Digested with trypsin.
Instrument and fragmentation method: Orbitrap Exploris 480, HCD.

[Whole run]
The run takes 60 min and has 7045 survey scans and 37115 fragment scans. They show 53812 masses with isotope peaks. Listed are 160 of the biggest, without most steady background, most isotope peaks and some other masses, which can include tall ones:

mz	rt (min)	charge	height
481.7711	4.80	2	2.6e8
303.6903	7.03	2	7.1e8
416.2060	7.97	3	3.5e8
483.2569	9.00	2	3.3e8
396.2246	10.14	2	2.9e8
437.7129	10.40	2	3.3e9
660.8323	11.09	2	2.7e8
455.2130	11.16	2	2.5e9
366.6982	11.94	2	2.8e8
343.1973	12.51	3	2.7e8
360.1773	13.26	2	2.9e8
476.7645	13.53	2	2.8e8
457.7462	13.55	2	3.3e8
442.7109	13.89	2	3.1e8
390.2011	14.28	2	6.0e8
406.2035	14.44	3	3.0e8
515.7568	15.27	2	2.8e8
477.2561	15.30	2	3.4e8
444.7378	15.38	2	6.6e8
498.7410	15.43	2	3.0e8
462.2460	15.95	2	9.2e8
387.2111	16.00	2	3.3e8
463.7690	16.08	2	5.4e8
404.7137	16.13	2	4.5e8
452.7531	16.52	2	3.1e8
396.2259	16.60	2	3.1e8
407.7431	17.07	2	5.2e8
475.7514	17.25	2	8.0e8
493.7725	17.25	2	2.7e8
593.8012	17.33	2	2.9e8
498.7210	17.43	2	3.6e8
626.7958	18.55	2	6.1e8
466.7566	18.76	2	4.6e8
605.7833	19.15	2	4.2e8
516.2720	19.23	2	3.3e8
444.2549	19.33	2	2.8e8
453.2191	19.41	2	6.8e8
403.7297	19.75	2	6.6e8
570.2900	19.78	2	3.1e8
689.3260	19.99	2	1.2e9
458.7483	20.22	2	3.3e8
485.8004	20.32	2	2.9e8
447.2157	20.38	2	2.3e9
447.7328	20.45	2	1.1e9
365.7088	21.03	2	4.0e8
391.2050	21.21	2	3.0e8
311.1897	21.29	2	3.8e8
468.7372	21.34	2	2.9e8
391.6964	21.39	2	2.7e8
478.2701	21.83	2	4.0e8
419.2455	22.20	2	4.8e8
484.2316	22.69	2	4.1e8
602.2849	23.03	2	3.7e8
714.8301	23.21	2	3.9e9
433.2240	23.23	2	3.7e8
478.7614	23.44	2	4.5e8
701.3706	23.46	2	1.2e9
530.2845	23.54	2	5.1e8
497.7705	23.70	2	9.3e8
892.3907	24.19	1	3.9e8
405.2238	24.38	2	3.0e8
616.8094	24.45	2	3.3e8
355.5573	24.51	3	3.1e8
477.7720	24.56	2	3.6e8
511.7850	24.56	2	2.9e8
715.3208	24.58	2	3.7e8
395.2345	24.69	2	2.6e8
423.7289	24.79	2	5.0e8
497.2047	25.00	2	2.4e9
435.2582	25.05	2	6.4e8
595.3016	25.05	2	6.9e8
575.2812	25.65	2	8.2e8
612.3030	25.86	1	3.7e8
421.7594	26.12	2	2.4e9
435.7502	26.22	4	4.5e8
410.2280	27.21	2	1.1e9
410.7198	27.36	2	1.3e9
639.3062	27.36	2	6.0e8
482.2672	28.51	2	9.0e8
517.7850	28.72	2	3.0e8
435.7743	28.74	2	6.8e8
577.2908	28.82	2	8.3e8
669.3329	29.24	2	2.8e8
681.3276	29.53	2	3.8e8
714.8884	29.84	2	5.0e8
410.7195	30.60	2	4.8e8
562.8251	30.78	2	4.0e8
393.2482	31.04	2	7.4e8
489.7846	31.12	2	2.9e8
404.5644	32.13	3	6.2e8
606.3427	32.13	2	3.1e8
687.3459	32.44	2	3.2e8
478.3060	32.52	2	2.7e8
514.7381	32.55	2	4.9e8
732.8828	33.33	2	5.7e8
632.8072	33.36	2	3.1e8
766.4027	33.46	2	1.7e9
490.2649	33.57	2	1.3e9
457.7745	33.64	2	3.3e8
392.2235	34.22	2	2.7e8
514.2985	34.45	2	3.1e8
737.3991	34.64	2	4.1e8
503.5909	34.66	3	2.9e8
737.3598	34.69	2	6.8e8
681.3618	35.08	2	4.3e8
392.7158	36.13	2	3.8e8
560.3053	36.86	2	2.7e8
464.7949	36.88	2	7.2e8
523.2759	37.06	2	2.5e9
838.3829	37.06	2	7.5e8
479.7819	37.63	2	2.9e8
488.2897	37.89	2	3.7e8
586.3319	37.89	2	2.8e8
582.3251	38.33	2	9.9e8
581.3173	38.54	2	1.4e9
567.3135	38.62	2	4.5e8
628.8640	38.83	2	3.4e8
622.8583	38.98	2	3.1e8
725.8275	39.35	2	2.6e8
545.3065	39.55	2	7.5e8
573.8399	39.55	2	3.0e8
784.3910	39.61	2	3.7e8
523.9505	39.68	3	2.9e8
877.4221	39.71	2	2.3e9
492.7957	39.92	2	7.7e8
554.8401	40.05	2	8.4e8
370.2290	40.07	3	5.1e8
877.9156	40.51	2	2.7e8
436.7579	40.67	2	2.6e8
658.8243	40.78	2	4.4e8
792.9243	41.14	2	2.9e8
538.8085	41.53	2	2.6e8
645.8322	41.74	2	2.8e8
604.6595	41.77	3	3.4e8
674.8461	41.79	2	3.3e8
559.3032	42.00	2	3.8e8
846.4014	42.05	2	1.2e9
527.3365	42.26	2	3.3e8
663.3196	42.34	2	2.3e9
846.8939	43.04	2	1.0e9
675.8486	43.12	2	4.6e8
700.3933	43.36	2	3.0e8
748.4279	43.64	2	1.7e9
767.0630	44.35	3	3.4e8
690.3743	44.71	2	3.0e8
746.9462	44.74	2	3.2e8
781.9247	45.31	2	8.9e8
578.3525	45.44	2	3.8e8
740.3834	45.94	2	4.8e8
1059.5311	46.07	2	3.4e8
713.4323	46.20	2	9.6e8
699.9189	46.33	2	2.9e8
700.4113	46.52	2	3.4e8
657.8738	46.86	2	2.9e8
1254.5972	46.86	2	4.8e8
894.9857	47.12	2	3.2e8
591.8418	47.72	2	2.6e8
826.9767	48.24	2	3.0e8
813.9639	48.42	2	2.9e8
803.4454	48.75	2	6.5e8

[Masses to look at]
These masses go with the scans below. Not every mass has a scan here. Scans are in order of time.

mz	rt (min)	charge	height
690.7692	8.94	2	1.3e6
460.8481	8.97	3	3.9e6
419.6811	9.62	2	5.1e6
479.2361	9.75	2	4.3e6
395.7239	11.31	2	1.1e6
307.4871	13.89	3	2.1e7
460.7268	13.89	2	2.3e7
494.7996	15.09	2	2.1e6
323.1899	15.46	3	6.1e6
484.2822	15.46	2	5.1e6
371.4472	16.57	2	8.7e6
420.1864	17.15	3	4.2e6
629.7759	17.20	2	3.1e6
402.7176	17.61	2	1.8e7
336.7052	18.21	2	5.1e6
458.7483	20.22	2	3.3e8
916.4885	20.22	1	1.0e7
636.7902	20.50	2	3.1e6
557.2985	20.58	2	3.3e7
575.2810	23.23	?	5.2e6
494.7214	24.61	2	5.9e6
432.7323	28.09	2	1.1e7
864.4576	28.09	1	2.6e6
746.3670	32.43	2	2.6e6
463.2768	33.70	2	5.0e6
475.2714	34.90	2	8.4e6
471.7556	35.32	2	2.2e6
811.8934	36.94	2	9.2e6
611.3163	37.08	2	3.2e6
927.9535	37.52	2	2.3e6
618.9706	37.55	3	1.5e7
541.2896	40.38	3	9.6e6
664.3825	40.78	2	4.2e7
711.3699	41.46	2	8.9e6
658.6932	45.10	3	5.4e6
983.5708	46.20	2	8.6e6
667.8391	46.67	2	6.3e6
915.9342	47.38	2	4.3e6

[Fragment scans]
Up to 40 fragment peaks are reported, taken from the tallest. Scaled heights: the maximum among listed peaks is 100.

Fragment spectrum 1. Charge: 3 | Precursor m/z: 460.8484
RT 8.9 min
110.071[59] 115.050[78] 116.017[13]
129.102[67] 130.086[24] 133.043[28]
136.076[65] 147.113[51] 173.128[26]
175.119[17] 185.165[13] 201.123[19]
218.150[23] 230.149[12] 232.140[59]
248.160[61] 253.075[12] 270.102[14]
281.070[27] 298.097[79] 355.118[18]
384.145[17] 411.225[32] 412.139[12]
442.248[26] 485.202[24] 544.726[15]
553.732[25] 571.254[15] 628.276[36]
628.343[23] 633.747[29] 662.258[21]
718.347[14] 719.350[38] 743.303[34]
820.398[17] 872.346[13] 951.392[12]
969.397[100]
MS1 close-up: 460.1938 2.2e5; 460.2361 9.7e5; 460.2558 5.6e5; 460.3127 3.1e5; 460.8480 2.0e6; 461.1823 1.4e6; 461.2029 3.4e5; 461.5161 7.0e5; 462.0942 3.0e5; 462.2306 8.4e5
Proposed sequence: GGC[Carbamidomethyl]HPEDGC[Carbamidomethyl]YTK (high)
Peak annotations: 110.07 -> imm(H); 115.05 -> b2; 129.10 -> y1-H2O; 130.09 -> y1-NH3; 133.04 -> imm(C(cam)); 136.08 -> imm(Y); 147.11 -> y1; 230.15 -> y2-H2O; 248.16 -> y2; 270.10 -> C[Carbamidomethyl]H-CO internal; 298.10 -> C[Carbamidomethyl]H internal; 355.12 -> GC[Carbamidomethyl]H internal; 384.15 -> a4; 411.23 -> y3; 412.14 -> b4; 485.20 -> y8(2+); 544.73 -> y9-H2O(2+); 553.73 -> y9(2+); 571.25 -> y4; 628.28 -> y5; 633.75 -> y10(2+); 662.26 -> y11(2+); 743.30 -> y6; 872.35 -> y7; 951.39 -> y8-H2O; 969.40 -> y8

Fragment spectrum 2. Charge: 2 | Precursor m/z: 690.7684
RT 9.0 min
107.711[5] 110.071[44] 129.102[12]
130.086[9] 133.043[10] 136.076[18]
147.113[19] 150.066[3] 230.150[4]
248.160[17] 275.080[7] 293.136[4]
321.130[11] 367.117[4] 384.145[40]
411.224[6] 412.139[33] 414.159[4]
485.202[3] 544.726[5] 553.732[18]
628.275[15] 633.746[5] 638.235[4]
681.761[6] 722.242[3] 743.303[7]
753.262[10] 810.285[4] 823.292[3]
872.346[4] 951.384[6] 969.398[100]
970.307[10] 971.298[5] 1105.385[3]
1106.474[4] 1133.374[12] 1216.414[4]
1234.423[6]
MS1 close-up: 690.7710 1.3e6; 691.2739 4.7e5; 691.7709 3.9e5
Same neutral mass as scan 1, at another charge and at about the same time. Shared peaks include that scan's y3, y5, y6, y7, y8, y8(2+), y9(2+) and y10(2+).
Proposed sequence: GGC[Carbamidomethyl]HPEDGC[Carbamidomethyl]YTK (high)
Peak annotations: 110.07 -> imm(H); 129.10 -> y1-H2O; 130.09 -> y1-NH3; 133.04 -> imm(C(cam)); 136.08 -> imm(Y); 147.11 -> y1; 230.15 -> y2-H2O; 248.16 -> y2; 275.08 -> b3; 384.15 -> a4; 411.22 -> y3; 412.14 -> b4; 485.20 -> y8(2+); 544.73 -> y9-H2O(2+); 553.73 -> y9(2+); 628.28 -> y5; 633.75 -> y10(2+); 638.24 -> b6; 681.76 -> precursor-H2O(2+); 722.24 -> PEDGC[Carbamidomethyl]Y internal; 743.30 -> y6; 753.26 -> b7; 810.29 -> b8; 872.35 -> y7; 951.38 -> y8-H2O; 969.40 -> y8; 970.31 -> b9; 1105.39 -> a10; 1133.37 -> b10; 1216.41 -> b11-H2O; 1234.42 -> b11

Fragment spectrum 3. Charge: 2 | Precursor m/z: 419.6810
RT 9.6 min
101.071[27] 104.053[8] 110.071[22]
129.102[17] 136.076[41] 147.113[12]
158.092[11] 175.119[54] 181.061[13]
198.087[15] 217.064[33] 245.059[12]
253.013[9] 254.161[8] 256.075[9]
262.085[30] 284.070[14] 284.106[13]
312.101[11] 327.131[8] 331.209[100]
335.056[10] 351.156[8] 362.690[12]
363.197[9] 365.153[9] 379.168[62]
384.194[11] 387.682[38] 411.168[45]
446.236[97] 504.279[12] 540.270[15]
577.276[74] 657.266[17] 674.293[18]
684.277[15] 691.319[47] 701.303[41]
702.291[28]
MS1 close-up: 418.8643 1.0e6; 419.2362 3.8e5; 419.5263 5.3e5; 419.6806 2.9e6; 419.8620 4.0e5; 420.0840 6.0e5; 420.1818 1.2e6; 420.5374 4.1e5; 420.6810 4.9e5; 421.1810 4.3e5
Proposed sequence: M[Oxidation]NMDGVR (high)
Peak annotations: 104.05 -> imm(M); 158.09 -> y1-NH3; 175.12 -> y1; 198.09 -> b2-CH4SO; 245.06 -> b2-NH3; 262.09 -> b2; 331.21 -> y3; 387.68 -> precursor-CH4SO(2+); 411.17 -> precursor-NH3(2+); 446.24 -> y4; 577.28 -> y5; 674.29 -> y6-NH3; 691.32 -> y6

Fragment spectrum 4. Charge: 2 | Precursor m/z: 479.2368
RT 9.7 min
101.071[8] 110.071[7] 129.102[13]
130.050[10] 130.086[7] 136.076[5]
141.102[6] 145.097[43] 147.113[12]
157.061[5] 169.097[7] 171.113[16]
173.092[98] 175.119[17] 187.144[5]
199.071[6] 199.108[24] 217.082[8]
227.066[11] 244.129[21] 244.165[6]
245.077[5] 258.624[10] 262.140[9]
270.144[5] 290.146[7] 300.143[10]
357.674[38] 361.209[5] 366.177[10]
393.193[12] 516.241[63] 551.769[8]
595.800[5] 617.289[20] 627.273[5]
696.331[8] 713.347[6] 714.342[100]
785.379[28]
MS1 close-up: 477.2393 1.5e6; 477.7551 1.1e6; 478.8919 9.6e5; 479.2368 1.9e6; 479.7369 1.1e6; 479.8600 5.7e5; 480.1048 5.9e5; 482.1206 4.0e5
Proposed sequence: TAAPTPEDR (high)
Peak annotations: 141.10 -> AP-CO internal; 145.10 -> a2; 169.10 -> AP internal; 171.11 -> PT-CO internal; 173.09 -> b2; 175.12 -> y1; 199.11 -> PT internal; 217.08 -> ED-CO internal; 227.07 -> ED-H2O internal; 244.13 -> b3; 245.08 -> ED internal; 258.62 -> y4(2+); 270.14 -> APT internal; 290.15 -> y2; 300.14 -> y5-H2O(2+); 357.67 -> y6(2+); 393.19 -> y7(2+); 516.24 -> y4; 617.29 -> y5; 696.33 -> y6-H2O; 714.34 -> y6; 785.38 -> y7

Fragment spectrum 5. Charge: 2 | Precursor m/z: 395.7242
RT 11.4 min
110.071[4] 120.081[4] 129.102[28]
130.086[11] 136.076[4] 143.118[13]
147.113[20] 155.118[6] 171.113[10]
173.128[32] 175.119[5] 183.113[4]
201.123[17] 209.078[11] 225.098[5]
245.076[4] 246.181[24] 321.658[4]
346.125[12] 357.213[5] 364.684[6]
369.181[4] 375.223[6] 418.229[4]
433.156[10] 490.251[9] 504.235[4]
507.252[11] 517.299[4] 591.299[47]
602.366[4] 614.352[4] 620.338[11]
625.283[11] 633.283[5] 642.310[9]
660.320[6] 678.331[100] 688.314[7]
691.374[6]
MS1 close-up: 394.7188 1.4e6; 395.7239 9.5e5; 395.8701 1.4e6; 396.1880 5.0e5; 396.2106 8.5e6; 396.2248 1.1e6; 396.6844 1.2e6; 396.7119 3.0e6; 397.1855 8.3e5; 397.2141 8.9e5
Proposed sequence: VALGSTSR (fairly high)
Peak annotations: 143.12 -> a2; 171.11 -> b2; 175.12 -> y1; 507.25 -> y5; 620.34 -> y6; 691.37 -> y7
Probably co-isolated: LSTDEVK/2 at m/z 396.21, with 147.11 -> y1; 201.12 -> b2; 246.18 -> y2; 375.22 -> y3; 490.25 -> y4; 591.30 -> y5; 678.33 -> y6

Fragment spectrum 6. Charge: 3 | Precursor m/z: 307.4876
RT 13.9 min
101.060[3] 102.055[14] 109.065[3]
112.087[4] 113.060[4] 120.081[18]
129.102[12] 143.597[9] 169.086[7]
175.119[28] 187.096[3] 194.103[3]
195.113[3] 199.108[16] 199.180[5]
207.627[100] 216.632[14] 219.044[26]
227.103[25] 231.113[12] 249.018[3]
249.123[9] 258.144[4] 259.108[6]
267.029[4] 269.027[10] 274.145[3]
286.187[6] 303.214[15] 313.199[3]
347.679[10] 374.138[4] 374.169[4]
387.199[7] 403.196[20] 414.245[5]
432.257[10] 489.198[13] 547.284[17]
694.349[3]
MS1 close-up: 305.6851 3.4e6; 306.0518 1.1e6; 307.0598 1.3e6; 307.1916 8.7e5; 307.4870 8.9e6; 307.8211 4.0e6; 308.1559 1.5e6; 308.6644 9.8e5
Proposed sequence: PEFDEKR (high)
Peak annotations: 102.06 -> imm(E); 112.09 -> imm(R-NH3); 120.08 -> imm(F); 143.60 -> y2-NH3(2+); 175.12 -> y1; 199.11 -> a2; 207.63 -> y3-H2O(2+); 216.63 -> y3(2+); 227.10 -> b2; 258.14 -> EK internal; 274.15 -> y4(2+); 286.19 -> y2-NH3; 303.21 -> y2; 347.68 -> y5(2+); 374.17 -> b3; 403.20 -> y6-H2O(2+); 414.25 -> y3-H2O; 432.26 -> y3; 489.20 -> b4; 547.28 -> y4; 694.35 -> y5

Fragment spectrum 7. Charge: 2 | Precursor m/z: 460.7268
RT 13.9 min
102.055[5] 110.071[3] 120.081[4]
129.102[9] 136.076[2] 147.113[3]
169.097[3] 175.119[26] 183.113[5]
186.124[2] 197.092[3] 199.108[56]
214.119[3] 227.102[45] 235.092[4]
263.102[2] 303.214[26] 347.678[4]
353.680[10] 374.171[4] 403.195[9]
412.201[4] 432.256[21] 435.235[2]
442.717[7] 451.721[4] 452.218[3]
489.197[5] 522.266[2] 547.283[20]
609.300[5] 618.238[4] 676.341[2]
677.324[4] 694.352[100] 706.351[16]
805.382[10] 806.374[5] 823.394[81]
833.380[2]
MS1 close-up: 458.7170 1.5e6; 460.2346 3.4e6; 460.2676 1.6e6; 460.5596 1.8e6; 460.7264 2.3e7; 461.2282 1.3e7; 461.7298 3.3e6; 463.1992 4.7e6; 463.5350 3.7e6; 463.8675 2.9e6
Same neutral mass as scan 6, in a different charge state and at about the same time. Shared peaks include scan 6's b3, b4, y1, y2, y3, y4, y5 and y5(2+).
Proposed sequence: PEFDEKR (high)
Peak annotations: 102.06 -> imm(E); 120.08 -> imm(F); 175.12 -> y1; 199.11 -> a2; 227.10 -> b2; 263.10 -> FD internal; 303.21 -> y2; 347.68 -> y5(2+); 374.17 -> b3; 403.20 -> y6-H2O(2+); 412.20 -> y6(2+); 432.26 -> y3; 451.72 -> precursor-H2O(2+); 452.22 -> precursor-NH3(2+); 489.20 -> b4; 547.28 -> y4; 618.24 -> b5; 676.34 -> y5-H2O; 677.32 -> y5-NH3; 694.35 -> y5; 805.38 -> y6-H2O; 806.37 -> y6-NH3; 823.39 -> y6

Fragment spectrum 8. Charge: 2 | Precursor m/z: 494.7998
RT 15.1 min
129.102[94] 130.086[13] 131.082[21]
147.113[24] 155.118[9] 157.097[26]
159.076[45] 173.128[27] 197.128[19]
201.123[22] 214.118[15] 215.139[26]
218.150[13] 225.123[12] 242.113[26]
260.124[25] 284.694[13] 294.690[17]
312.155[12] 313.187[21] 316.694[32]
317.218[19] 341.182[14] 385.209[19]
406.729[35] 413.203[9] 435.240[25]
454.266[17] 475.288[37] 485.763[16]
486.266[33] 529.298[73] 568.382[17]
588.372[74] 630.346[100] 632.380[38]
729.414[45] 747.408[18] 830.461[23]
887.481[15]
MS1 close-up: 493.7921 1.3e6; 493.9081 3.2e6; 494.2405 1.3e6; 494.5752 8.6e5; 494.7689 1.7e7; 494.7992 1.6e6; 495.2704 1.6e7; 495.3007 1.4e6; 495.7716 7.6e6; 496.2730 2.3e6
Proposed sequence: no confident match

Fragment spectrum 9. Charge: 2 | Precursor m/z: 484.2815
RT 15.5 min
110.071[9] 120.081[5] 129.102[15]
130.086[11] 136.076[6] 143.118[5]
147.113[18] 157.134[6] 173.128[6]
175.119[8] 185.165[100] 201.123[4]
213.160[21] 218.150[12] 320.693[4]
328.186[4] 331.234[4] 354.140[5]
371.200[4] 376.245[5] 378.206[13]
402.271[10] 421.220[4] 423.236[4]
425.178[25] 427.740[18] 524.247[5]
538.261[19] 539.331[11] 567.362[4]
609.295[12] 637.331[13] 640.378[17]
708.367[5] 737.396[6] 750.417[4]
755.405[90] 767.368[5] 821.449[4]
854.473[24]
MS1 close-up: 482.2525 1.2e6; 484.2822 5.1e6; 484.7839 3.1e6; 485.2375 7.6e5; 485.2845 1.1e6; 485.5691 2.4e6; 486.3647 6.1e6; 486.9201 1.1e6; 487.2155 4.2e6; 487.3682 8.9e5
Proposed sequence: LVDTHAIAK (high)
Peak annotations: 110.07 -> imm(H); 129.10 -> y1-H2O; 130.09 -> y1-NH3; 147.11 -> y1; 185.17 -> a2; 201.12 -> y2-NH3; 213.16 -> b2; 218.15 -> y2; 320.69 -> y6(2+); 328.19 -> b3; 331.23 -> y3; 354.14 -> DTH internal; 378.21 -> y7(2+); 402.27 -> y4; 423.24 -> THAI internal; 425.18 -> DTHA internal; 427.74 -> y8(2+); 539.33 -> y5; 637.33 -> b6; 640.38 -> y6; 737.40 -> y7-H2O; 750.42 -> b7; 755.41 -> y7; 821.45 -> b8; 854.47 -> y8

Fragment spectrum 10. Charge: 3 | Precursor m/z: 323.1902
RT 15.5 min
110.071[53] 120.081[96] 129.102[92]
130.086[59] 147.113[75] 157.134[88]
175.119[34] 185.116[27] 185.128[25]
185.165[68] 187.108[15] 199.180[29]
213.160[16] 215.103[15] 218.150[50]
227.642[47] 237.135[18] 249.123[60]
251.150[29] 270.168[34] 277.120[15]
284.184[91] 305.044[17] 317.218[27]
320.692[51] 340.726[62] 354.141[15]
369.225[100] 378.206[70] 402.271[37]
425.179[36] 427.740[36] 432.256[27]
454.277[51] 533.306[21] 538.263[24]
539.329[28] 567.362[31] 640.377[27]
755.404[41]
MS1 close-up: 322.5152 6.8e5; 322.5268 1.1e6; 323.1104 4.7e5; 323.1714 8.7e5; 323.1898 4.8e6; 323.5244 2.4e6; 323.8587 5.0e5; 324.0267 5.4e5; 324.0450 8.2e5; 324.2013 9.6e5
Same neutral mass as scan 9, in a different charge state and at about the same time. The peaks in common include that scan's y2, y4, y5, y6, y6(2+), y7, y7(2+) and y8(2+).
Proposed sequence: LVDTHAIAK (high)
Peak annotations: 110.07 -> imm(H); 129.10 -> y1-H2O; 130.09 -> y1-NH3; 147.11 -> y1; 185.17 -> a2; 213.16 -> b2; 218.15 -> y2; 270.17 -> y5(2+); 320.69 -> y6(2+); 354.14 -> DTH internal; 378.21 -> y7(2+); 402.27 -> y4; 425.18 -> DTHA internal; 427.74 -> y8(2+); 539.33 -> y5; 640.38 -> y6; 755.40 -> y7

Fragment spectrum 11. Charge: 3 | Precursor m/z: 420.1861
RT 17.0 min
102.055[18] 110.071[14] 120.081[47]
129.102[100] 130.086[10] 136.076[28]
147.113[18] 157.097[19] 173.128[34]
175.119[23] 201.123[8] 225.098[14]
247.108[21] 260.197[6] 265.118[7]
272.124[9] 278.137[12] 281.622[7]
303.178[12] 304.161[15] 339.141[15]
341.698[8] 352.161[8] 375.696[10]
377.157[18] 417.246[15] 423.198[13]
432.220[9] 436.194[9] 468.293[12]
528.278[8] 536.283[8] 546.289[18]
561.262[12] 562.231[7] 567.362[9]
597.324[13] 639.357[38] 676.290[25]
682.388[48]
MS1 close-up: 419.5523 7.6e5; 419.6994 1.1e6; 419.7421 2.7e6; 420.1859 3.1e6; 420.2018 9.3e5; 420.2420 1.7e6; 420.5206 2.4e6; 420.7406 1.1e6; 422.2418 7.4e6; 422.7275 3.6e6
Proposed sequence: SHNPFDEEQR (high)
Peak annotations: 102.06 -> imm(E); 110.07 -> imm(H); 120.08 -> imm(F); 175.12 -> y1; 225.10 -> b2; 303.18 -> y2; 339.14 -> b3; 432.22 -> y3; 436.19 -> b4; 561.26 -> y4; 676.29 -> y5

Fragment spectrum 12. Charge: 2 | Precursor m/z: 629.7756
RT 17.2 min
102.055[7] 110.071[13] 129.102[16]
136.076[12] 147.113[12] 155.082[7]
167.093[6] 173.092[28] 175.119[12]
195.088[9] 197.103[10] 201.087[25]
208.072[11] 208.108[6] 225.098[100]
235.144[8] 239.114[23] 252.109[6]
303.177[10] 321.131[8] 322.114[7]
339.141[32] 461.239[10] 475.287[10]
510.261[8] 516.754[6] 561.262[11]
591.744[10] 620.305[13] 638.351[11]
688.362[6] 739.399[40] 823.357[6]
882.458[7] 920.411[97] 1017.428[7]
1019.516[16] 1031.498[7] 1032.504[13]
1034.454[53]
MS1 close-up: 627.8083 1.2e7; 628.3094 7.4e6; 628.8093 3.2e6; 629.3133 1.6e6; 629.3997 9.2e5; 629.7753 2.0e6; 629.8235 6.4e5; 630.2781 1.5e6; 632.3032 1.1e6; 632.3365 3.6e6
Same neutral mass as scan 11, at another charge and at about the same time. Recurring here: that scan's b2, b3, y1, y2 and y4.
Proposed sequence: SHNPFDEEQR (high)
Peak annotations: 102.06 -> imm(E); 110.07 -> imm(H); 175.12 -> y1; 197.10 -> a2; 225.10 -> b2; 252.11 -> HN internal; 303.18 -> y2; 321.13 -> b3-H2O; 322.11 -> b3-NH3; 339.14 -> b3; 561.26 -> y4; 823.36 -> y6; 920.41 -> y7; 1017.43 -> y8-NH3; 1034.45 -> y8

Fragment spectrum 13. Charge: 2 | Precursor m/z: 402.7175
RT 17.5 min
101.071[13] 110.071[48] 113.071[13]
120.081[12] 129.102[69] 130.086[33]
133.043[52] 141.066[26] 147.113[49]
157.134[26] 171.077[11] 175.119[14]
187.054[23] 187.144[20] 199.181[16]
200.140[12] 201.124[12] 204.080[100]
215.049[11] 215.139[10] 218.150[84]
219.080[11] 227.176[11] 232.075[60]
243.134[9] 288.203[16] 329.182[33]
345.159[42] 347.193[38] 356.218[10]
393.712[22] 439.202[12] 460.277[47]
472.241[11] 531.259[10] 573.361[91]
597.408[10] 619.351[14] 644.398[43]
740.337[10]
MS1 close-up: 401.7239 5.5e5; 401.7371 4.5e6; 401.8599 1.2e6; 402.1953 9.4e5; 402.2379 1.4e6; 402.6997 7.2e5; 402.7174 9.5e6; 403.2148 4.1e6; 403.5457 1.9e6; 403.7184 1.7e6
Proposed sequence: C[Carbamidomethyl]ALIEAK (high)
Peak annotations: 129.10 -> y1-H2O; 130.09 -> y1-NH3; 133.04 -> a1; 147.11 -> y1; 199.18 -> LI-CO internal; 200.14 -> y2-H2O; 201.12 -> y2-NH3; 204.08 -> a2; 215.14 -> IE-CO internal; 218.15 -> y2; 227.18 -> LI internal; 232.08 -> b2; 243.13 -> IE internal; 329.18 -> y3-H2O; 345.16 -> b3; 347.19 -> y3; 356.22 -> LIE internal; 393.71 -> precursor-H2O(2+); 460.28 -> y4; 573.36 -> y5; 644.40 -> y6

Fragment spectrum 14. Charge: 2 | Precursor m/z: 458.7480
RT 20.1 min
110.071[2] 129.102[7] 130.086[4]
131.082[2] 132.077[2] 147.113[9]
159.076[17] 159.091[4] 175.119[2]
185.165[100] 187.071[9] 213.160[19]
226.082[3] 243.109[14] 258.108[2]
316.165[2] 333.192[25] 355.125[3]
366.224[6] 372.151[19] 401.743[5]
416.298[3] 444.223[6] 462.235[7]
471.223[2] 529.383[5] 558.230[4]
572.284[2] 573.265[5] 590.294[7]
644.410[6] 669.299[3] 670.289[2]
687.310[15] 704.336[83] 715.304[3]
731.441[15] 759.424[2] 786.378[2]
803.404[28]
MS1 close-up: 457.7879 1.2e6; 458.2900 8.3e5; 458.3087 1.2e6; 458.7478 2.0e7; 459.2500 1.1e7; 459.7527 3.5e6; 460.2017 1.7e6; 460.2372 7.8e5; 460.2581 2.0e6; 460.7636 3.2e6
Proposed sequence: LVNQEWK (high)
Peak annotations: 129.10 -> y1-H2O; 130.09 -> y1-NH3; 147.11 -> y1; 159.09 -> imm(W); 185.17 -> a2; 213.16 -> b2; 243.11 -> NQ internal; 258.11 -> QE internal; 316.17 -> y2-NH3; 333.19 -> y2; 372.15 -> NQE internal; 444.22 -> y3-H2O; 462.24 -> y3; 471.22 -> VNQE internal; 558.23 -> NQEW internal; 572.28 -> y4-H2O; 573.27 -> y4-NH3; 590.29 -> y4; 687.31 -> y5-NH3; 704.34 -> y5; 786.38 -> y6-NH3; 803.40 -> y6

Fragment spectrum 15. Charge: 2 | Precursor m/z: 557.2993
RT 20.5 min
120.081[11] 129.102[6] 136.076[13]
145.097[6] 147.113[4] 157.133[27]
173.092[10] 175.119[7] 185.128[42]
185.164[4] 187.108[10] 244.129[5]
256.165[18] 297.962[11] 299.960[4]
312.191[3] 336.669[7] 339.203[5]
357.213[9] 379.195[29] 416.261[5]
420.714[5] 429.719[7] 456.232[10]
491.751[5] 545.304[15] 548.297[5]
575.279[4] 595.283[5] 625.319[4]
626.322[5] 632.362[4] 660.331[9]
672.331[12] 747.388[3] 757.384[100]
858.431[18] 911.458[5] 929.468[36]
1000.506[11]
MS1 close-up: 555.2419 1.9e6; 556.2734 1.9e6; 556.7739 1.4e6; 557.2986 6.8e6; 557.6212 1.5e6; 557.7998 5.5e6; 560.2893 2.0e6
Proposed sequence: LAATPDEAVAR (high)
Peak annotations: 145.10 -> AT-CO internal; 157.13 -> a2; 173.09 -> AT internal; 175.12 -> y1; 185.13 -> b2; 244.13 -> AAT internal; 256.17 -> b3; 339.20 -> b4-H2O; 357.21 -> b4; 379.20 -> y7(2+); 416.26 -> y4; 420.71 -> y8-H2O(2+); 429.72 -> y8(2+); 456.23 -> y9-H2O(2+); 491.75 -> y10-H2O(2+); 545.30 -> y5; 548.30 -> precursor-H2O(2+); 660.33 -> y6; 757.38 -> y7; 858.43 -> y8; 911.46 -> y9-H2O; 929.47 -> y9; 1000.51 -> y10

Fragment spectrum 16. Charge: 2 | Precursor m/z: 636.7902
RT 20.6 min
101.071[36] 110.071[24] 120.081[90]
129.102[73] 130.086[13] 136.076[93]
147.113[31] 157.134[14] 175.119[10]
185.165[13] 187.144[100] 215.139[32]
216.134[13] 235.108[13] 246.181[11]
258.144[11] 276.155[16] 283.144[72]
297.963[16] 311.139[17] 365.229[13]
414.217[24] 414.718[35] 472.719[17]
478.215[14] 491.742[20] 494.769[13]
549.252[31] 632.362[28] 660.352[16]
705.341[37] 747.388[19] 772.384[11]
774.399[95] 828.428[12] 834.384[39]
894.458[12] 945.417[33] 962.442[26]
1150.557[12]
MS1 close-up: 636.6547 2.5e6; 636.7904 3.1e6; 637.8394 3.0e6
Proposed sequence: YFQEGVASDEK (high)
Peak annotations: 101.07 -> imm(Q); 120.08 -> imm(F); 129.10 -> y1-H2O; 130.09 -> y1-NH3; 136.08 -> imm(Y); 147.11 -> y1; 258.14 -> y2-H2O; 276.16 -> y2; 283.14 -> a2; 311.14 -> b2; 472.72 -> y9-H2O(2+); 478.22 -> y4; 549.25 -> y5; 705.34 -> y7; 834.38 -> y8; 945.42 -> y9-NH3; 962.44 -> y9

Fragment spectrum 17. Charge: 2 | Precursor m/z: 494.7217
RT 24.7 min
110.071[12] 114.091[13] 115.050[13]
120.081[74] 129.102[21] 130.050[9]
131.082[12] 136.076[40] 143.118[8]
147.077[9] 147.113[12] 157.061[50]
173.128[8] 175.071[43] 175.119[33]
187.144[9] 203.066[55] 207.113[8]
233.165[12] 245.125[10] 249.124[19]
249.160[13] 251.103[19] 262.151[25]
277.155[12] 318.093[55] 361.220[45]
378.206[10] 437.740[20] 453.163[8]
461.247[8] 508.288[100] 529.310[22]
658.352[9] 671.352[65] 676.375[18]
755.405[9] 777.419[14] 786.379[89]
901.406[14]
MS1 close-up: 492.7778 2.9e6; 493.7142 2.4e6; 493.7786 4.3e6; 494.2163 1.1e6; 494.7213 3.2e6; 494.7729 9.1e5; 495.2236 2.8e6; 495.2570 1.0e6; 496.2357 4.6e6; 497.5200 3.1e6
Proposed sequence: SDDYFVSR (high)
Peak annotations: 120.08 -> imm(F); 136.08 -> imm(Y); 175.07 -> a2; 175.12 -> y1; 203.07 -> b2; 245.13 -> y2-NH3; 262.15 -> y2; 318.09 -> b3; 361.22 -> y3; 508.29 -> y4; 671.35 -> y5; 786.38 -> y6; 901.41 -> y7

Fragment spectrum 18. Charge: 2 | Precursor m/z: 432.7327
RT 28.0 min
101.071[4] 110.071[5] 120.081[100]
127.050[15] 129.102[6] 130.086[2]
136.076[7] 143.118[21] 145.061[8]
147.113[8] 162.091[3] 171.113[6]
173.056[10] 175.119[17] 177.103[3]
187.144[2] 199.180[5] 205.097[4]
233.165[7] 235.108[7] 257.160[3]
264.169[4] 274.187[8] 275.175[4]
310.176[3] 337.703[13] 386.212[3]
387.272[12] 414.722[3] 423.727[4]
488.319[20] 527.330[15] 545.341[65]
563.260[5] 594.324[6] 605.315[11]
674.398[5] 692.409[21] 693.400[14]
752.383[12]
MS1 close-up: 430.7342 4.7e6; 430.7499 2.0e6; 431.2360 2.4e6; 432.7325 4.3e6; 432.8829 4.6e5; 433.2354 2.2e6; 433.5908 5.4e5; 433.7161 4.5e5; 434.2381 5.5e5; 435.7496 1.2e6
Proposed sequence: GDFGTIVR (high)
Peak annotations: 120.08 -> imm(F); 145.06 -> a2; 173.06 -> b2; 175.12 -> y1; 177.10 -> FG-CO internal; 205.10 -> FG internal; 257.16 -> y2-NH3; 264.17 -> y5-H2O(2+); 274.19 -> y2; 337.70 -> y6-H2O(2+); 387.27 -> y3; 423.73 -> precursor-H2O(2+); 488.32 -> y4; 527.33 -> y5-H2O; 545.34 -> y5; 674.40 -> y6-H2O; 692.41 -> y6

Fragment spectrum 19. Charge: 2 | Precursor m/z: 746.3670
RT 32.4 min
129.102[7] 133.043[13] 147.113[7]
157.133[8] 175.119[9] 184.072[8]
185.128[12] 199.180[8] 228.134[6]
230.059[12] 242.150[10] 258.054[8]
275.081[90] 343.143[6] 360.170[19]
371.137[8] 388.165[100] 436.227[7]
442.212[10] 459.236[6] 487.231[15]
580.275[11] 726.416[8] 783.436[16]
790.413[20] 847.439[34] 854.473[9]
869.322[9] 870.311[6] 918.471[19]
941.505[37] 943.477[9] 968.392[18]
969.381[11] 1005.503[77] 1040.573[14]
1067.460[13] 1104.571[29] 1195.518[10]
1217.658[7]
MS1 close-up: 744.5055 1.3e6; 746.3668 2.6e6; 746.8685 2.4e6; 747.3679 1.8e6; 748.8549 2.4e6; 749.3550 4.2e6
Proposed sequence: C[Carbamidomethyl]NLVSAGPLGSM[Oxidation]AAK (high)
Peak annotations: 129.10 -> y1-H2O; 133.04 -> a1; 147.11 -> y1; 228.13 -> NL internal; 258.05 -> b2-NH3; 275.08 -> b2; 360.17 -> a3; 371.14 -> b3-NH3; 388.17 -> b3; 459.24 -> a4; 487.23 -> b4; 580.28 -> y6; 726.42 -> y8-CH4SO; 783.44 -> y9-CH4SO; 790.41 -> y8; 847.44 -> y9; 854.47 -> y10-CH4SO; 918.47 -> y10; 941.51 -> y11-CH4SO; 1005.50 -> y11; 1040.57 -> y12-CH4SO; 1104.57 -> y12; 1217.66 -> y13

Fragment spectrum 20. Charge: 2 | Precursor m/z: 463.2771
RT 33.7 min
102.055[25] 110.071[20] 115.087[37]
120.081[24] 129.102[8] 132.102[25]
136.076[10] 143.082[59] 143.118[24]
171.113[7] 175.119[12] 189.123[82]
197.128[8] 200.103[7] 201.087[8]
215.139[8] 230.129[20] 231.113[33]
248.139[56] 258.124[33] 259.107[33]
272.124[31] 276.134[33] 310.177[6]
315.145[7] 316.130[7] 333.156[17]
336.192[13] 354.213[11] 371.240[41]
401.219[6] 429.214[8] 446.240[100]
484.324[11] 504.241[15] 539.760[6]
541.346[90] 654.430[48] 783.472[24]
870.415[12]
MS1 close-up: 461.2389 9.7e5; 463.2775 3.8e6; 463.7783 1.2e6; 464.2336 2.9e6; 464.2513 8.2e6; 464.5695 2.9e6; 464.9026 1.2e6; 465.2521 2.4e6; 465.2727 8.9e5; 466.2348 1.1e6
Proposed sequence: AAELGLPVR (high)
Peak annotations: 102.06 -> imm(E); 115.09 -> a2; 143.08 -> b2; 175.12 -> y1; 272.12 -> b3; 354.21 -> y3-NH3; 371.24 -> y3; 484.32 -> y4; 541.35 -> y5; 654.43 -> y6; 783.47 -> y7

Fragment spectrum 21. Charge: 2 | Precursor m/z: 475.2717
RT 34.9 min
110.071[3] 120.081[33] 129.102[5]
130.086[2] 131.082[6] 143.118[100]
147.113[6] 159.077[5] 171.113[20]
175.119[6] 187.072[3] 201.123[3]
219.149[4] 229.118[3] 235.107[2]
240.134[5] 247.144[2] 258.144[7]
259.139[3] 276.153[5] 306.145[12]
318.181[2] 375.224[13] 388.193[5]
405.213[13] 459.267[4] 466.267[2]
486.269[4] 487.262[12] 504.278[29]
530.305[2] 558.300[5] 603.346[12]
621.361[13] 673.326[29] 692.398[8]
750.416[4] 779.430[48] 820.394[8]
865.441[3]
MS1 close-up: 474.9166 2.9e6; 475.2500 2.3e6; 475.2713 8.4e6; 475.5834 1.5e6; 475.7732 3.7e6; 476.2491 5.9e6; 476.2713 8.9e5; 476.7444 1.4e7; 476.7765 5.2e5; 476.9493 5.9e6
Proposed sequence: GISAFVVEK (high)
Peak annotations: 120.08 -> imm(F); 129.10 -> y1-H2O; 130.09 -> y1-NH3; 131.08 -> SA-CO internal; 143.12 -> a2; 147.11 -> y1; 159.08 -> SA internal; 171.11 -> b2; 201.12 -> IS internal; 219.15 -> FV-CO internal; 229.12 -> VE internal; 240.13 -> b3-H2O; 247.14 -> FV internal; 258.14 -> b3; 276.15 -> y2; 306.15 -> SAF internal; 318.18 -> AFV internal; 375.22 -> y3; 405.21 -> SAFV internal; 466.27 -> precursor-H2O(2+); 603.35 -> y5-H2O; 621.36 -> y5; 692.40 -> y6; 779.43 -> y7
Probably co-isolated: RGSSVADFVEVTR/3 at m/z 474.92, with 175.12 -> y1; 388.19 -> b4; 487.26 -> b5; 504.28 -> y4; 558.30 -> b6; 673.33 -> b7; 750.42 -> y6; 820.39 -> b8; 865.44 -> y7

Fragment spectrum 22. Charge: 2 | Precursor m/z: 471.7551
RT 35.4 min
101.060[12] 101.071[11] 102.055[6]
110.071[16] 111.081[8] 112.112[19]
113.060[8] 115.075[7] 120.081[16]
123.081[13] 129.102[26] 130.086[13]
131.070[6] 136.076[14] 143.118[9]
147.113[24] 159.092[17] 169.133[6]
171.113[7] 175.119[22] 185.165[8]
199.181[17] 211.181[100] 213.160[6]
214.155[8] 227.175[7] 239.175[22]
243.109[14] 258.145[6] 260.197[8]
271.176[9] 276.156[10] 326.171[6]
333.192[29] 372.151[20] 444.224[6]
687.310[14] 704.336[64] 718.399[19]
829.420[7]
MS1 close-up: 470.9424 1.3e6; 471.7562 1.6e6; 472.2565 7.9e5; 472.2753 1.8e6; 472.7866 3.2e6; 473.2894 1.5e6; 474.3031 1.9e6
Proposed sequence: [Delta:H(2)C(2)]-LVNQEWK (very low)
Peak annotations: 101.07 -> imm(Q); 102.06 -> imm(E); 112.11 -> a1; 129.10 -> y1-H2O; 130.09 -> y1-NH3; 147.11 -> y1; 159.09 -> imm(W); 211.18 -> a2; 239.18 -> b2; 243.11 -> NQ internal; 333.19 -> y2; 372.15 -> NQE internal; 444.22 -> y3-H2O; 687.31 -> y5-NH3; 704.34 -> y5

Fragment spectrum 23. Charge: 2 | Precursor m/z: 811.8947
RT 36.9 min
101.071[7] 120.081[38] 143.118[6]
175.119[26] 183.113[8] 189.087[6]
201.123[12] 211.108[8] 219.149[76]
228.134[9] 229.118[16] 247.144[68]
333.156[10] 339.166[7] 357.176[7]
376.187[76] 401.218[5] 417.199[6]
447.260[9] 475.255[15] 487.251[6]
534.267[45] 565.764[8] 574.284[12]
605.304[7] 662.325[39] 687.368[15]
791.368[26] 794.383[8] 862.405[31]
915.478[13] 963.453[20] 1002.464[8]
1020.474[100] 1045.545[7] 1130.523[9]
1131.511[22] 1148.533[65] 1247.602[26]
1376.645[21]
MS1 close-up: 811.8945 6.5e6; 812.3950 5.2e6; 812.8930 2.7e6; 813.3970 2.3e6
Proposed sequence: FVEVQGTAEGAPFDR (high)
Peak annotations: 101.07 -> imm(Q); 120.08 -> imm(F); 175.12 -> y1; 201.12 -> VE-CO internal; 211.11 -> VE-H2O internal; 219.15 -> a2; 228.13 -> VQ internal; 229.12 -> VE internal; 247.14 -> b2; 339.17 -> EVQ-H2O internal; 357.18 -> EVQ internal; 376.19 -> b3; 447.26 -> a4; 475.26 -> b4; 534.27 -> y4; 565.76 -> y11-H2O(2+); 605.30 -> y5; 662.33 -> y6; 791.37 -> y7; 862.41 -> y8; 963.45 -> y9; 1002.46 -> y10-H2O; 1020.47 -> y10; 1130.52 -> y11-H2O; 1131.51 -> y11-NH3; 1148.53 -> y11; 1247.60 -> y12; 1376.65 -> y13

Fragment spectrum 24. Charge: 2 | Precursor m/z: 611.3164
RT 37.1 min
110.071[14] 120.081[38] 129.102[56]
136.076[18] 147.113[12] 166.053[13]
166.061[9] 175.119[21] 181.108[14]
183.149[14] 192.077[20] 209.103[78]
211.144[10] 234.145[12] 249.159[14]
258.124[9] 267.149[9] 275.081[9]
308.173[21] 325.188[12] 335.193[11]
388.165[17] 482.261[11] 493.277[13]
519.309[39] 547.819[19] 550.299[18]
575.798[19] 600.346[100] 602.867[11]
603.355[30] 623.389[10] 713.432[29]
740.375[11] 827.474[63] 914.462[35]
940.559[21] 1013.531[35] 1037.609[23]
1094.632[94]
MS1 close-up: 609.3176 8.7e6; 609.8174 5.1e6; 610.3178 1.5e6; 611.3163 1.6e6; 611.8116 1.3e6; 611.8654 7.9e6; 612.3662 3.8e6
Proposed sequence: AHVGDFIFTSK (high)
Peak annotations: 110.07 -> imm(H); 120.08 -> imm(F); 129.10 -> y1-H2O; 147.11 -> y1; 181.11 -> a2; 209.10 -> b2; 234.15 -> y2; 308.17 -> b3; 335.19 -> y3; 482.26 -> y4; 575.80 -> y10(2+); 740.38 -> b7; 914.46 -> y8; 1013.53 -> y9
Probably co-isolated: KGPLNLPNLTR/2 at m/z 611.87, with 175.12 -> y1; 600.35 -> y5; 623.39 -> b6; 713.43 -> y6; 827.47 -> y7; 940.56 -> y8; 1037.61 -> y9; 1094.63 -> y10

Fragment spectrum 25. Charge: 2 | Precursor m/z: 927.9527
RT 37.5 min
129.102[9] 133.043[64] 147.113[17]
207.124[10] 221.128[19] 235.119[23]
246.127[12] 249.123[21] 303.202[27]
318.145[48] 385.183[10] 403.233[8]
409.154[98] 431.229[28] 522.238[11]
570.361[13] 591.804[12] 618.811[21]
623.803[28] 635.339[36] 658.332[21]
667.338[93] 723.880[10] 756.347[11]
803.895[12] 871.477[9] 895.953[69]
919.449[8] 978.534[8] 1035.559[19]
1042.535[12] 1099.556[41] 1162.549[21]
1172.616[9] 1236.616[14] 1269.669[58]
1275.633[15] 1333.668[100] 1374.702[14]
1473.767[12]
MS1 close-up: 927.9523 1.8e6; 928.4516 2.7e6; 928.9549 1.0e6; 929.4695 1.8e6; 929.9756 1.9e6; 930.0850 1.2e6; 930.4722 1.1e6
Proposed sequence: TFC[Carbamidomethyl]IPHGGGGPGM[Oxidation]GPIGVK (high)
Peak annotations: 129.10 -> y1-H2O; 133.04 -> imm(C(cam)); 147.11 -> y1; 207.12 -> PH-CO internal; 221.13 -> a2; 235.12 -> PH internal; 249.12 -> b2; 303.20 -> y3; 409.15 -> b3; 522.24 -> b4; 570.36 -> y6; 618.81 -> y14(2+); 635.34 -> y15-CH4SO(2+); 667.34 -> y15(2+); 723.88 -> y16(2+); 756.35 -> b6; 803.90 -> y17(2+); 871.48 -> y9; 895.95 -> precursor-CH4SO(2+); 978.53 -> y12-CH4SO; 1035.56 -> y13-CH4SO; 1042.54 -> y12; 1099.56 -> y13; 1172.62 -> y14-CH4SO; 1236.62 -> y14; 1269.67 -> y15-CH4SO; 1333.67 -> y15

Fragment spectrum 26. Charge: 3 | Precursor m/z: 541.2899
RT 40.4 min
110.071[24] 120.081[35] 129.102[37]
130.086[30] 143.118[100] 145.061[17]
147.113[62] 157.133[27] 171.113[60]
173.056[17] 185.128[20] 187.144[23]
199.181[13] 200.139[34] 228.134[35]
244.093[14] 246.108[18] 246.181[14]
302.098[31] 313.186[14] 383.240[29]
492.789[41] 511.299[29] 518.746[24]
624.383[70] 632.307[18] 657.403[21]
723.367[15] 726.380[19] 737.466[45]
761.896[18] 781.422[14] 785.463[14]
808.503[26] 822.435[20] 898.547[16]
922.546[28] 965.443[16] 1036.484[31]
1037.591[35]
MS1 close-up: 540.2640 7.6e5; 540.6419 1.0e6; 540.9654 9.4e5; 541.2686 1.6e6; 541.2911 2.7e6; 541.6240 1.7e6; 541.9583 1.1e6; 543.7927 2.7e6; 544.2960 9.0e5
Proposed sequence: VAGDELDNAIIQHVK (high)
Peak annotations: 110.07 -> imm(H); 129.10 -> y1-H2O; 130.09 -> y1-NH3; 143.12 -> a2; 145.06 -> GD-CO internal; 147.11 -> y1; 157.13 -> AI-CO internal; 171.11 -> b2; 173.06 -> GD internal; 185.13 -> AI internal; 200.14 -> a3; 228.13 -> b3; 244.09 -> AGD internal; 246.18 -> y2; 302.10 -> GDE internal; 383.24 -> y3; 511.30 -> y4; 624.38 -> y5; 726.38 -> y13(2+); 737.47 -> y6; 761.90 -> y14(2+); 808.50 -> y7; 922.55 -> y8

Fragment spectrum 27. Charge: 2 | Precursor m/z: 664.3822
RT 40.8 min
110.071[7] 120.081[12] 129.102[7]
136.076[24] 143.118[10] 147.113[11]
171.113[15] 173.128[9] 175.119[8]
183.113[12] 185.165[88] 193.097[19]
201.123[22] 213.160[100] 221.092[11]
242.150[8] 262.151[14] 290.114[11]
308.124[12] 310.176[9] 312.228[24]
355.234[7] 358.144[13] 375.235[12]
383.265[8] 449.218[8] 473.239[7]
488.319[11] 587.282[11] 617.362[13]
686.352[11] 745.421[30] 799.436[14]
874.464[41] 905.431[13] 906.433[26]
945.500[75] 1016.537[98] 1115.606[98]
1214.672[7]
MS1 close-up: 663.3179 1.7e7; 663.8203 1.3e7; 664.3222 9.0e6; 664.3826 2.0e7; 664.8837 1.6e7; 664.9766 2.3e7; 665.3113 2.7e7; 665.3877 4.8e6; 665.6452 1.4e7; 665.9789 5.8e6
Proposed sequence: IVVAAEQELLSR (high)
Peak annotations: 143.12 -> VA-CO internal; 171.11 -> VA internal; 173.13 -> LS-CO internal; 175.12 -> y1; 183.11 -> LS-H2O internal; 185.17 -> a2; 201.12 -> LS internal; 213.16 -> b2; 242.15 -> VAA internal; 262.15 -> y2; 312.23 -> b3; 375.24 -> y3; 383.27 -> b4; 488.32 -> y4; 617.36 -> y5; 745.42 -> y6; 874.46 -> y7; 945.50 -> y8; 1016.54 -> y9; 1115.61 -> y10; 1214.67 -> y11
Probably co-isolated: EVM[Oxidation]EYHNFQLVNYYK/3 at m/z 664.98, with 147.11 -> y1; 310.18 -> y2; 473.24 -> y3; 587.28 -> y4; 686.35 -> y5; 799.44 -> y6

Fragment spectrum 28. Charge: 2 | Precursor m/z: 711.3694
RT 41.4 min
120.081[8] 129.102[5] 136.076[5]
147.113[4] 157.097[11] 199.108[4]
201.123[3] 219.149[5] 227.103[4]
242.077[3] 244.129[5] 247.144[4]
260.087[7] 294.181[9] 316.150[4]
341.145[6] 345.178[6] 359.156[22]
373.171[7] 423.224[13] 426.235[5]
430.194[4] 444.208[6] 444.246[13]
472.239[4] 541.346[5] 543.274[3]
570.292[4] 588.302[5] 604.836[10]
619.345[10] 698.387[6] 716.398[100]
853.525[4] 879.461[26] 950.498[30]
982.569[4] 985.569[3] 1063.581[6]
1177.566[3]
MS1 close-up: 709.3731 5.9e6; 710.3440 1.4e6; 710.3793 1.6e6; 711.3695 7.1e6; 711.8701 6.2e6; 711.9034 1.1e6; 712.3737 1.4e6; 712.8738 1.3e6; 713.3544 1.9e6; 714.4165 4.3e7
Proposed sequence: VGSDIAYPPVEFK (high)
Peak annotations: 120.08 -> imm(F); 129.10 -> a2; 136.08 -> imm(Y); 147.11 -> y1; 157.10 -> b2; 242.08 -> GSD-H2O internal; 244.13 -> b3; 260.09 -> GSD internal; 294.18 -> y2; 316.15 -> SDI internal; 341.15 -> b4-H2O; 359.16 -> b4; 373.17 -> GSDI internal; 423.22 -> y3; 444.25 -> a5; 472.24 -> b5; 543.27 -> b6; 570.29 -> PPVEF internal; 619.35 -> y5; 698.39 -> y6-H2O; 716.40 -> y6; 879.46 -> y7; 950.50 -> y8; 1063.58 -> y9

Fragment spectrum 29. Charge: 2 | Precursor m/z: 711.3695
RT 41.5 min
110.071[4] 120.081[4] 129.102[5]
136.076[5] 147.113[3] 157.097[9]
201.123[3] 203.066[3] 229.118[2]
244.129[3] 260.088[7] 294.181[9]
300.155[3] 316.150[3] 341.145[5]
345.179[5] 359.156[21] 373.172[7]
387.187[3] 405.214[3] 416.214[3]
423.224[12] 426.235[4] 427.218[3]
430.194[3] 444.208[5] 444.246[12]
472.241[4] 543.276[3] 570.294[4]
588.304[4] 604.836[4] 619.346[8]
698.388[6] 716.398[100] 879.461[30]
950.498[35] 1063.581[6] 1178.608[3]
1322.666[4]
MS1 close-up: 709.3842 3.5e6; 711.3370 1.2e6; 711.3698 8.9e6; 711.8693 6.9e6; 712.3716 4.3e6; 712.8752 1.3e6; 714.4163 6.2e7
Same precursor as scan 28 and at about the same time. Shared peaks include scan 28's y1, y2, y3, y5, y6, y7, y8 and y9.
Proposed sequence: VGSDIAYPPVEFK (high)
Peak annotations: 120.08 -> imm(F); 129.10 -> a2; 136.08 -> imm(Y); 147.11 -> y1; 157.10 -> b2; 201.12 -> DI-CO internal; 203.07 -> SD internal; 229.12 -> DI internal; 244.13 -> b3; 260.09 -> GSD internal; 294.18 -> y2; 300.16 -> DIA internal; 316.15 -> SDI internal; 341.15 -> b4-H2O; 359.16 -> b4; 373.17 -> GSDI internal; 387.19 -> SDIA internal; 405.21 -> y3-H2O; 423.22 -> y3; 444.25 -> a5; 472.24 -> b5; 543.28 -> b6; 570.29 -> PPVEF internal; 619.35 -> y5; 698.39 -> y6-H2O; 716.40 -> y6; 879.46 -> y7; 950.50 -> y8; 1063.58 -> y9; 1178.61 -> y10; 1322.67 -> y12

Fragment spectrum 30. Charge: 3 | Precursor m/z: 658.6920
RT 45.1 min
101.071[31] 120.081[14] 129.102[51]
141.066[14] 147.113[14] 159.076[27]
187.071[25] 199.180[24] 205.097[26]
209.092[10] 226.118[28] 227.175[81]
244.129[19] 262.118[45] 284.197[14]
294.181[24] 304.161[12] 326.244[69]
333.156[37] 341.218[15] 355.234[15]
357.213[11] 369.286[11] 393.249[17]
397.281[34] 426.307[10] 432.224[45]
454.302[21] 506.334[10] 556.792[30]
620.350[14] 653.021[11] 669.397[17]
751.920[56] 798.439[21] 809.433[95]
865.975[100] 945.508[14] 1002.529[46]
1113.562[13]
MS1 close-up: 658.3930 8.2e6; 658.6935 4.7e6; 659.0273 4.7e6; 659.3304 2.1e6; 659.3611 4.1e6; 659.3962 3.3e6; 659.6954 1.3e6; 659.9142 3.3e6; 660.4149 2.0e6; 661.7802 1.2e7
Proposed sequence: no peptide assigned

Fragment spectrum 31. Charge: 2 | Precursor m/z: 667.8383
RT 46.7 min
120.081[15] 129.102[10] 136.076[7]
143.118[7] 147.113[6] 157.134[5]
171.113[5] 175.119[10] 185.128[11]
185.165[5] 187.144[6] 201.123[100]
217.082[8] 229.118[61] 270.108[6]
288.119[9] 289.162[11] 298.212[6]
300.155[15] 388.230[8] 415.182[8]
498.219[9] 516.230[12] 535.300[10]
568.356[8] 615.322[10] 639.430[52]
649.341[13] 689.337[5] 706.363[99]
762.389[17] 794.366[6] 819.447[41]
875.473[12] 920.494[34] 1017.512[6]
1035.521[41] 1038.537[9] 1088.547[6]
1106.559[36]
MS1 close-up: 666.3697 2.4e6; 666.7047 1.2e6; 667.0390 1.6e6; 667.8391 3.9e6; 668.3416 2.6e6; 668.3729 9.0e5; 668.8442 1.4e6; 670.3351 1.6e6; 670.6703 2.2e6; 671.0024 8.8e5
Proposed sequence: DLADTLGNFVNR (high)
Peak annotations: 120.08 -> imm(F); 143.12 -> LG-CO internal; 157.13 -> LA-CO internal; 171.11 -> LG internal; 175.12 -> y1; 185.13 -> LA internal; 201.12 -> a2; 217.08 -> DT internal; 229.12 -> b2; 270.11 -> ADT-H2O internal; 288.12 -> ADT internal; 289.16 -> y2; 300.16 -> b3; 388.23 -> y3; 415.18 -> b4; 498.22 -> b5-H2O; 516.23 -> b5; 535.30 -> y4; 649.34 -> y5; 689.34 -> y6-NH3; 706.36 -> y6; 819.45 -> y7; 920.49 -> y8; 1017.51 -> y9-H2O; 1035.52 -> y9; 1088.55 -> y10-H2O; 1106.56 -> y10

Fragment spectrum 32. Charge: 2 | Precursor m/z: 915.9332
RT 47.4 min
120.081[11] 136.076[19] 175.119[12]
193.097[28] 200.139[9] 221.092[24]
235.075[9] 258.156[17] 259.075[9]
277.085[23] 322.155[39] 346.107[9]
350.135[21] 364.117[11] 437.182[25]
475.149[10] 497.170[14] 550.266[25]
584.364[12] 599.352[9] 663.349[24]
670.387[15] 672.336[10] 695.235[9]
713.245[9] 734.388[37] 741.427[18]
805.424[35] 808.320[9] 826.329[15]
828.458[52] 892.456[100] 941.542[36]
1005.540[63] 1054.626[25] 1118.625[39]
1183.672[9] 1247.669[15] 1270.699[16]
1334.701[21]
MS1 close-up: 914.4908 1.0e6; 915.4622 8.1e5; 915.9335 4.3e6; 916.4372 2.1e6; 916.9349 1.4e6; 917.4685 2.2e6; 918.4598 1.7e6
Proposed sequence: GYEM[Oxidation]SELLSAALLDM[Oxidation]R (high)
Peak annotations: 136.08 -> imm(Y); 175.12 -> y1; 193.10 -> a2; 221.09 -> b2; 235.08 -> M[Oxidation]S internal; 258.16 -> y2-CH4SO; 259.08 -> EM[Oxidation]-H2O internal; 277.09 -> EM[Oxidation] internal; 322.16 -> y2; 346.11 -> EM[Oxidation]S-H2O internal; 350.14 -> b3; 364.12 -> EM[Oxidation]S internal; 437.18 -> y3; 497.17 -> b4; 550.27 -> y4; 599.35 -> y5-CH4SO; 663.35 -> y5; 670.39 -> y6-CH4SO; 695.24 -> b6-H2O; 713.25 -> b6; 734.39 -> y6; 741.43 -> y7-CH4SO; 805.42 -> y7; 808.32 -> b7-H2O; 826.33 -> b7; 828.46 -> y8-CH4SO; 892.46 -> y8; 941.54 -> y9-CH4SO; 1005.54 -> y9; 1054.63 -> y10-CH4SO; 1118.63 -> y10; 1183.67 -> y11-CH4SO; 1247.67 -> y11; 1270.70 -> y12-CH4SO; 1334.70 -> y12

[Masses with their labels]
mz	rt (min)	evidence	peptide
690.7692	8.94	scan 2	GGC[Carbamidomethyl]HPEDGC[Carbamidomethyl]YTK
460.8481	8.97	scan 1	GGC[Carbamidomethyl]HPEDGC[Carbamidomethyl]YTK
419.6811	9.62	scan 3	M[Oxidation]NMDGVR
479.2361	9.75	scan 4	TAAPTPEDR
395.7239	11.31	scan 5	VALGSTSR
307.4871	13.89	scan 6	PEFDEKR
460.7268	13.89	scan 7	PEFDEKR
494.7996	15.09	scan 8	unlabelled
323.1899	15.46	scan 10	LVDTHAIAK
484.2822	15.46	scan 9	LVDTHAIAK
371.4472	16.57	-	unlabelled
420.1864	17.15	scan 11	SHNPFDEEQR
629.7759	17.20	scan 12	SHNPFDEEQR
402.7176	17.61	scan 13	C[Carbamidomethyl]ALIEAK
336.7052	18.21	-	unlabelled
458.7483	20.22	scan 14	LVNQEWK
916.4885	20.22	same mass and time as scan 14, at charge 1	LVNQEWK
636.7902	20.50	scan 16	YFQEGVASDEK
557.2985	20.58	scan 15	LAATPDEAVAR
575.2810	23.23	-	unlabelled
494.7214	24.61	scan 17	SDDYFVSR
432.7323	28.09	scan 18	GDFGTIVR
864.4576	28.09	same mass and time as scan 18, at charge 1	GDFGTIVR
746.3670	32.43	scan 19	C[Carbamidomethyl]NLVSAGPLGSM[Oxidation]AAK
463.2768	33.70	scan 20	AAELGLPVR
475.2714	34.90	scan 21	GISAFVVEK
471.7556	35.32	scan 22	[Delta:H(2)C(2)]-LVNQEWK (only a guess)
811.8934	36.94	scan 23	FVEVQGTAEGAPFDR
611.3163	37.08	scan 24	AHVGDFIFTSK
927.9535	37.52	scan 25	TFC[Carbamidomethyl]IPHGGGGPGM[Oxidation]GPIGVK
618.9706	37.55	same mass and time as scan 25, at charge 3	TFC[Carbamidomethyl]IPHGGGGPGM[Oxidation]GPIGVK
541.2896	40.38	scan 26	VAGDELDNAIIQHVK
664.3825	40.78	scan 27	IVVAAEQELLSR
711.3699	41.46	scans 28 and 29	VGSDIAYPPVEFK
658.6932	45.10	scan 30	unlabelled
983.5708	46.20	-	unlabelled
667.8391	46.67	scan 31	DLADTLGNFVNR
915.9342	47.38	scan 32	GYEM[Oxidation]SELLSAALLDM[Oxidation]R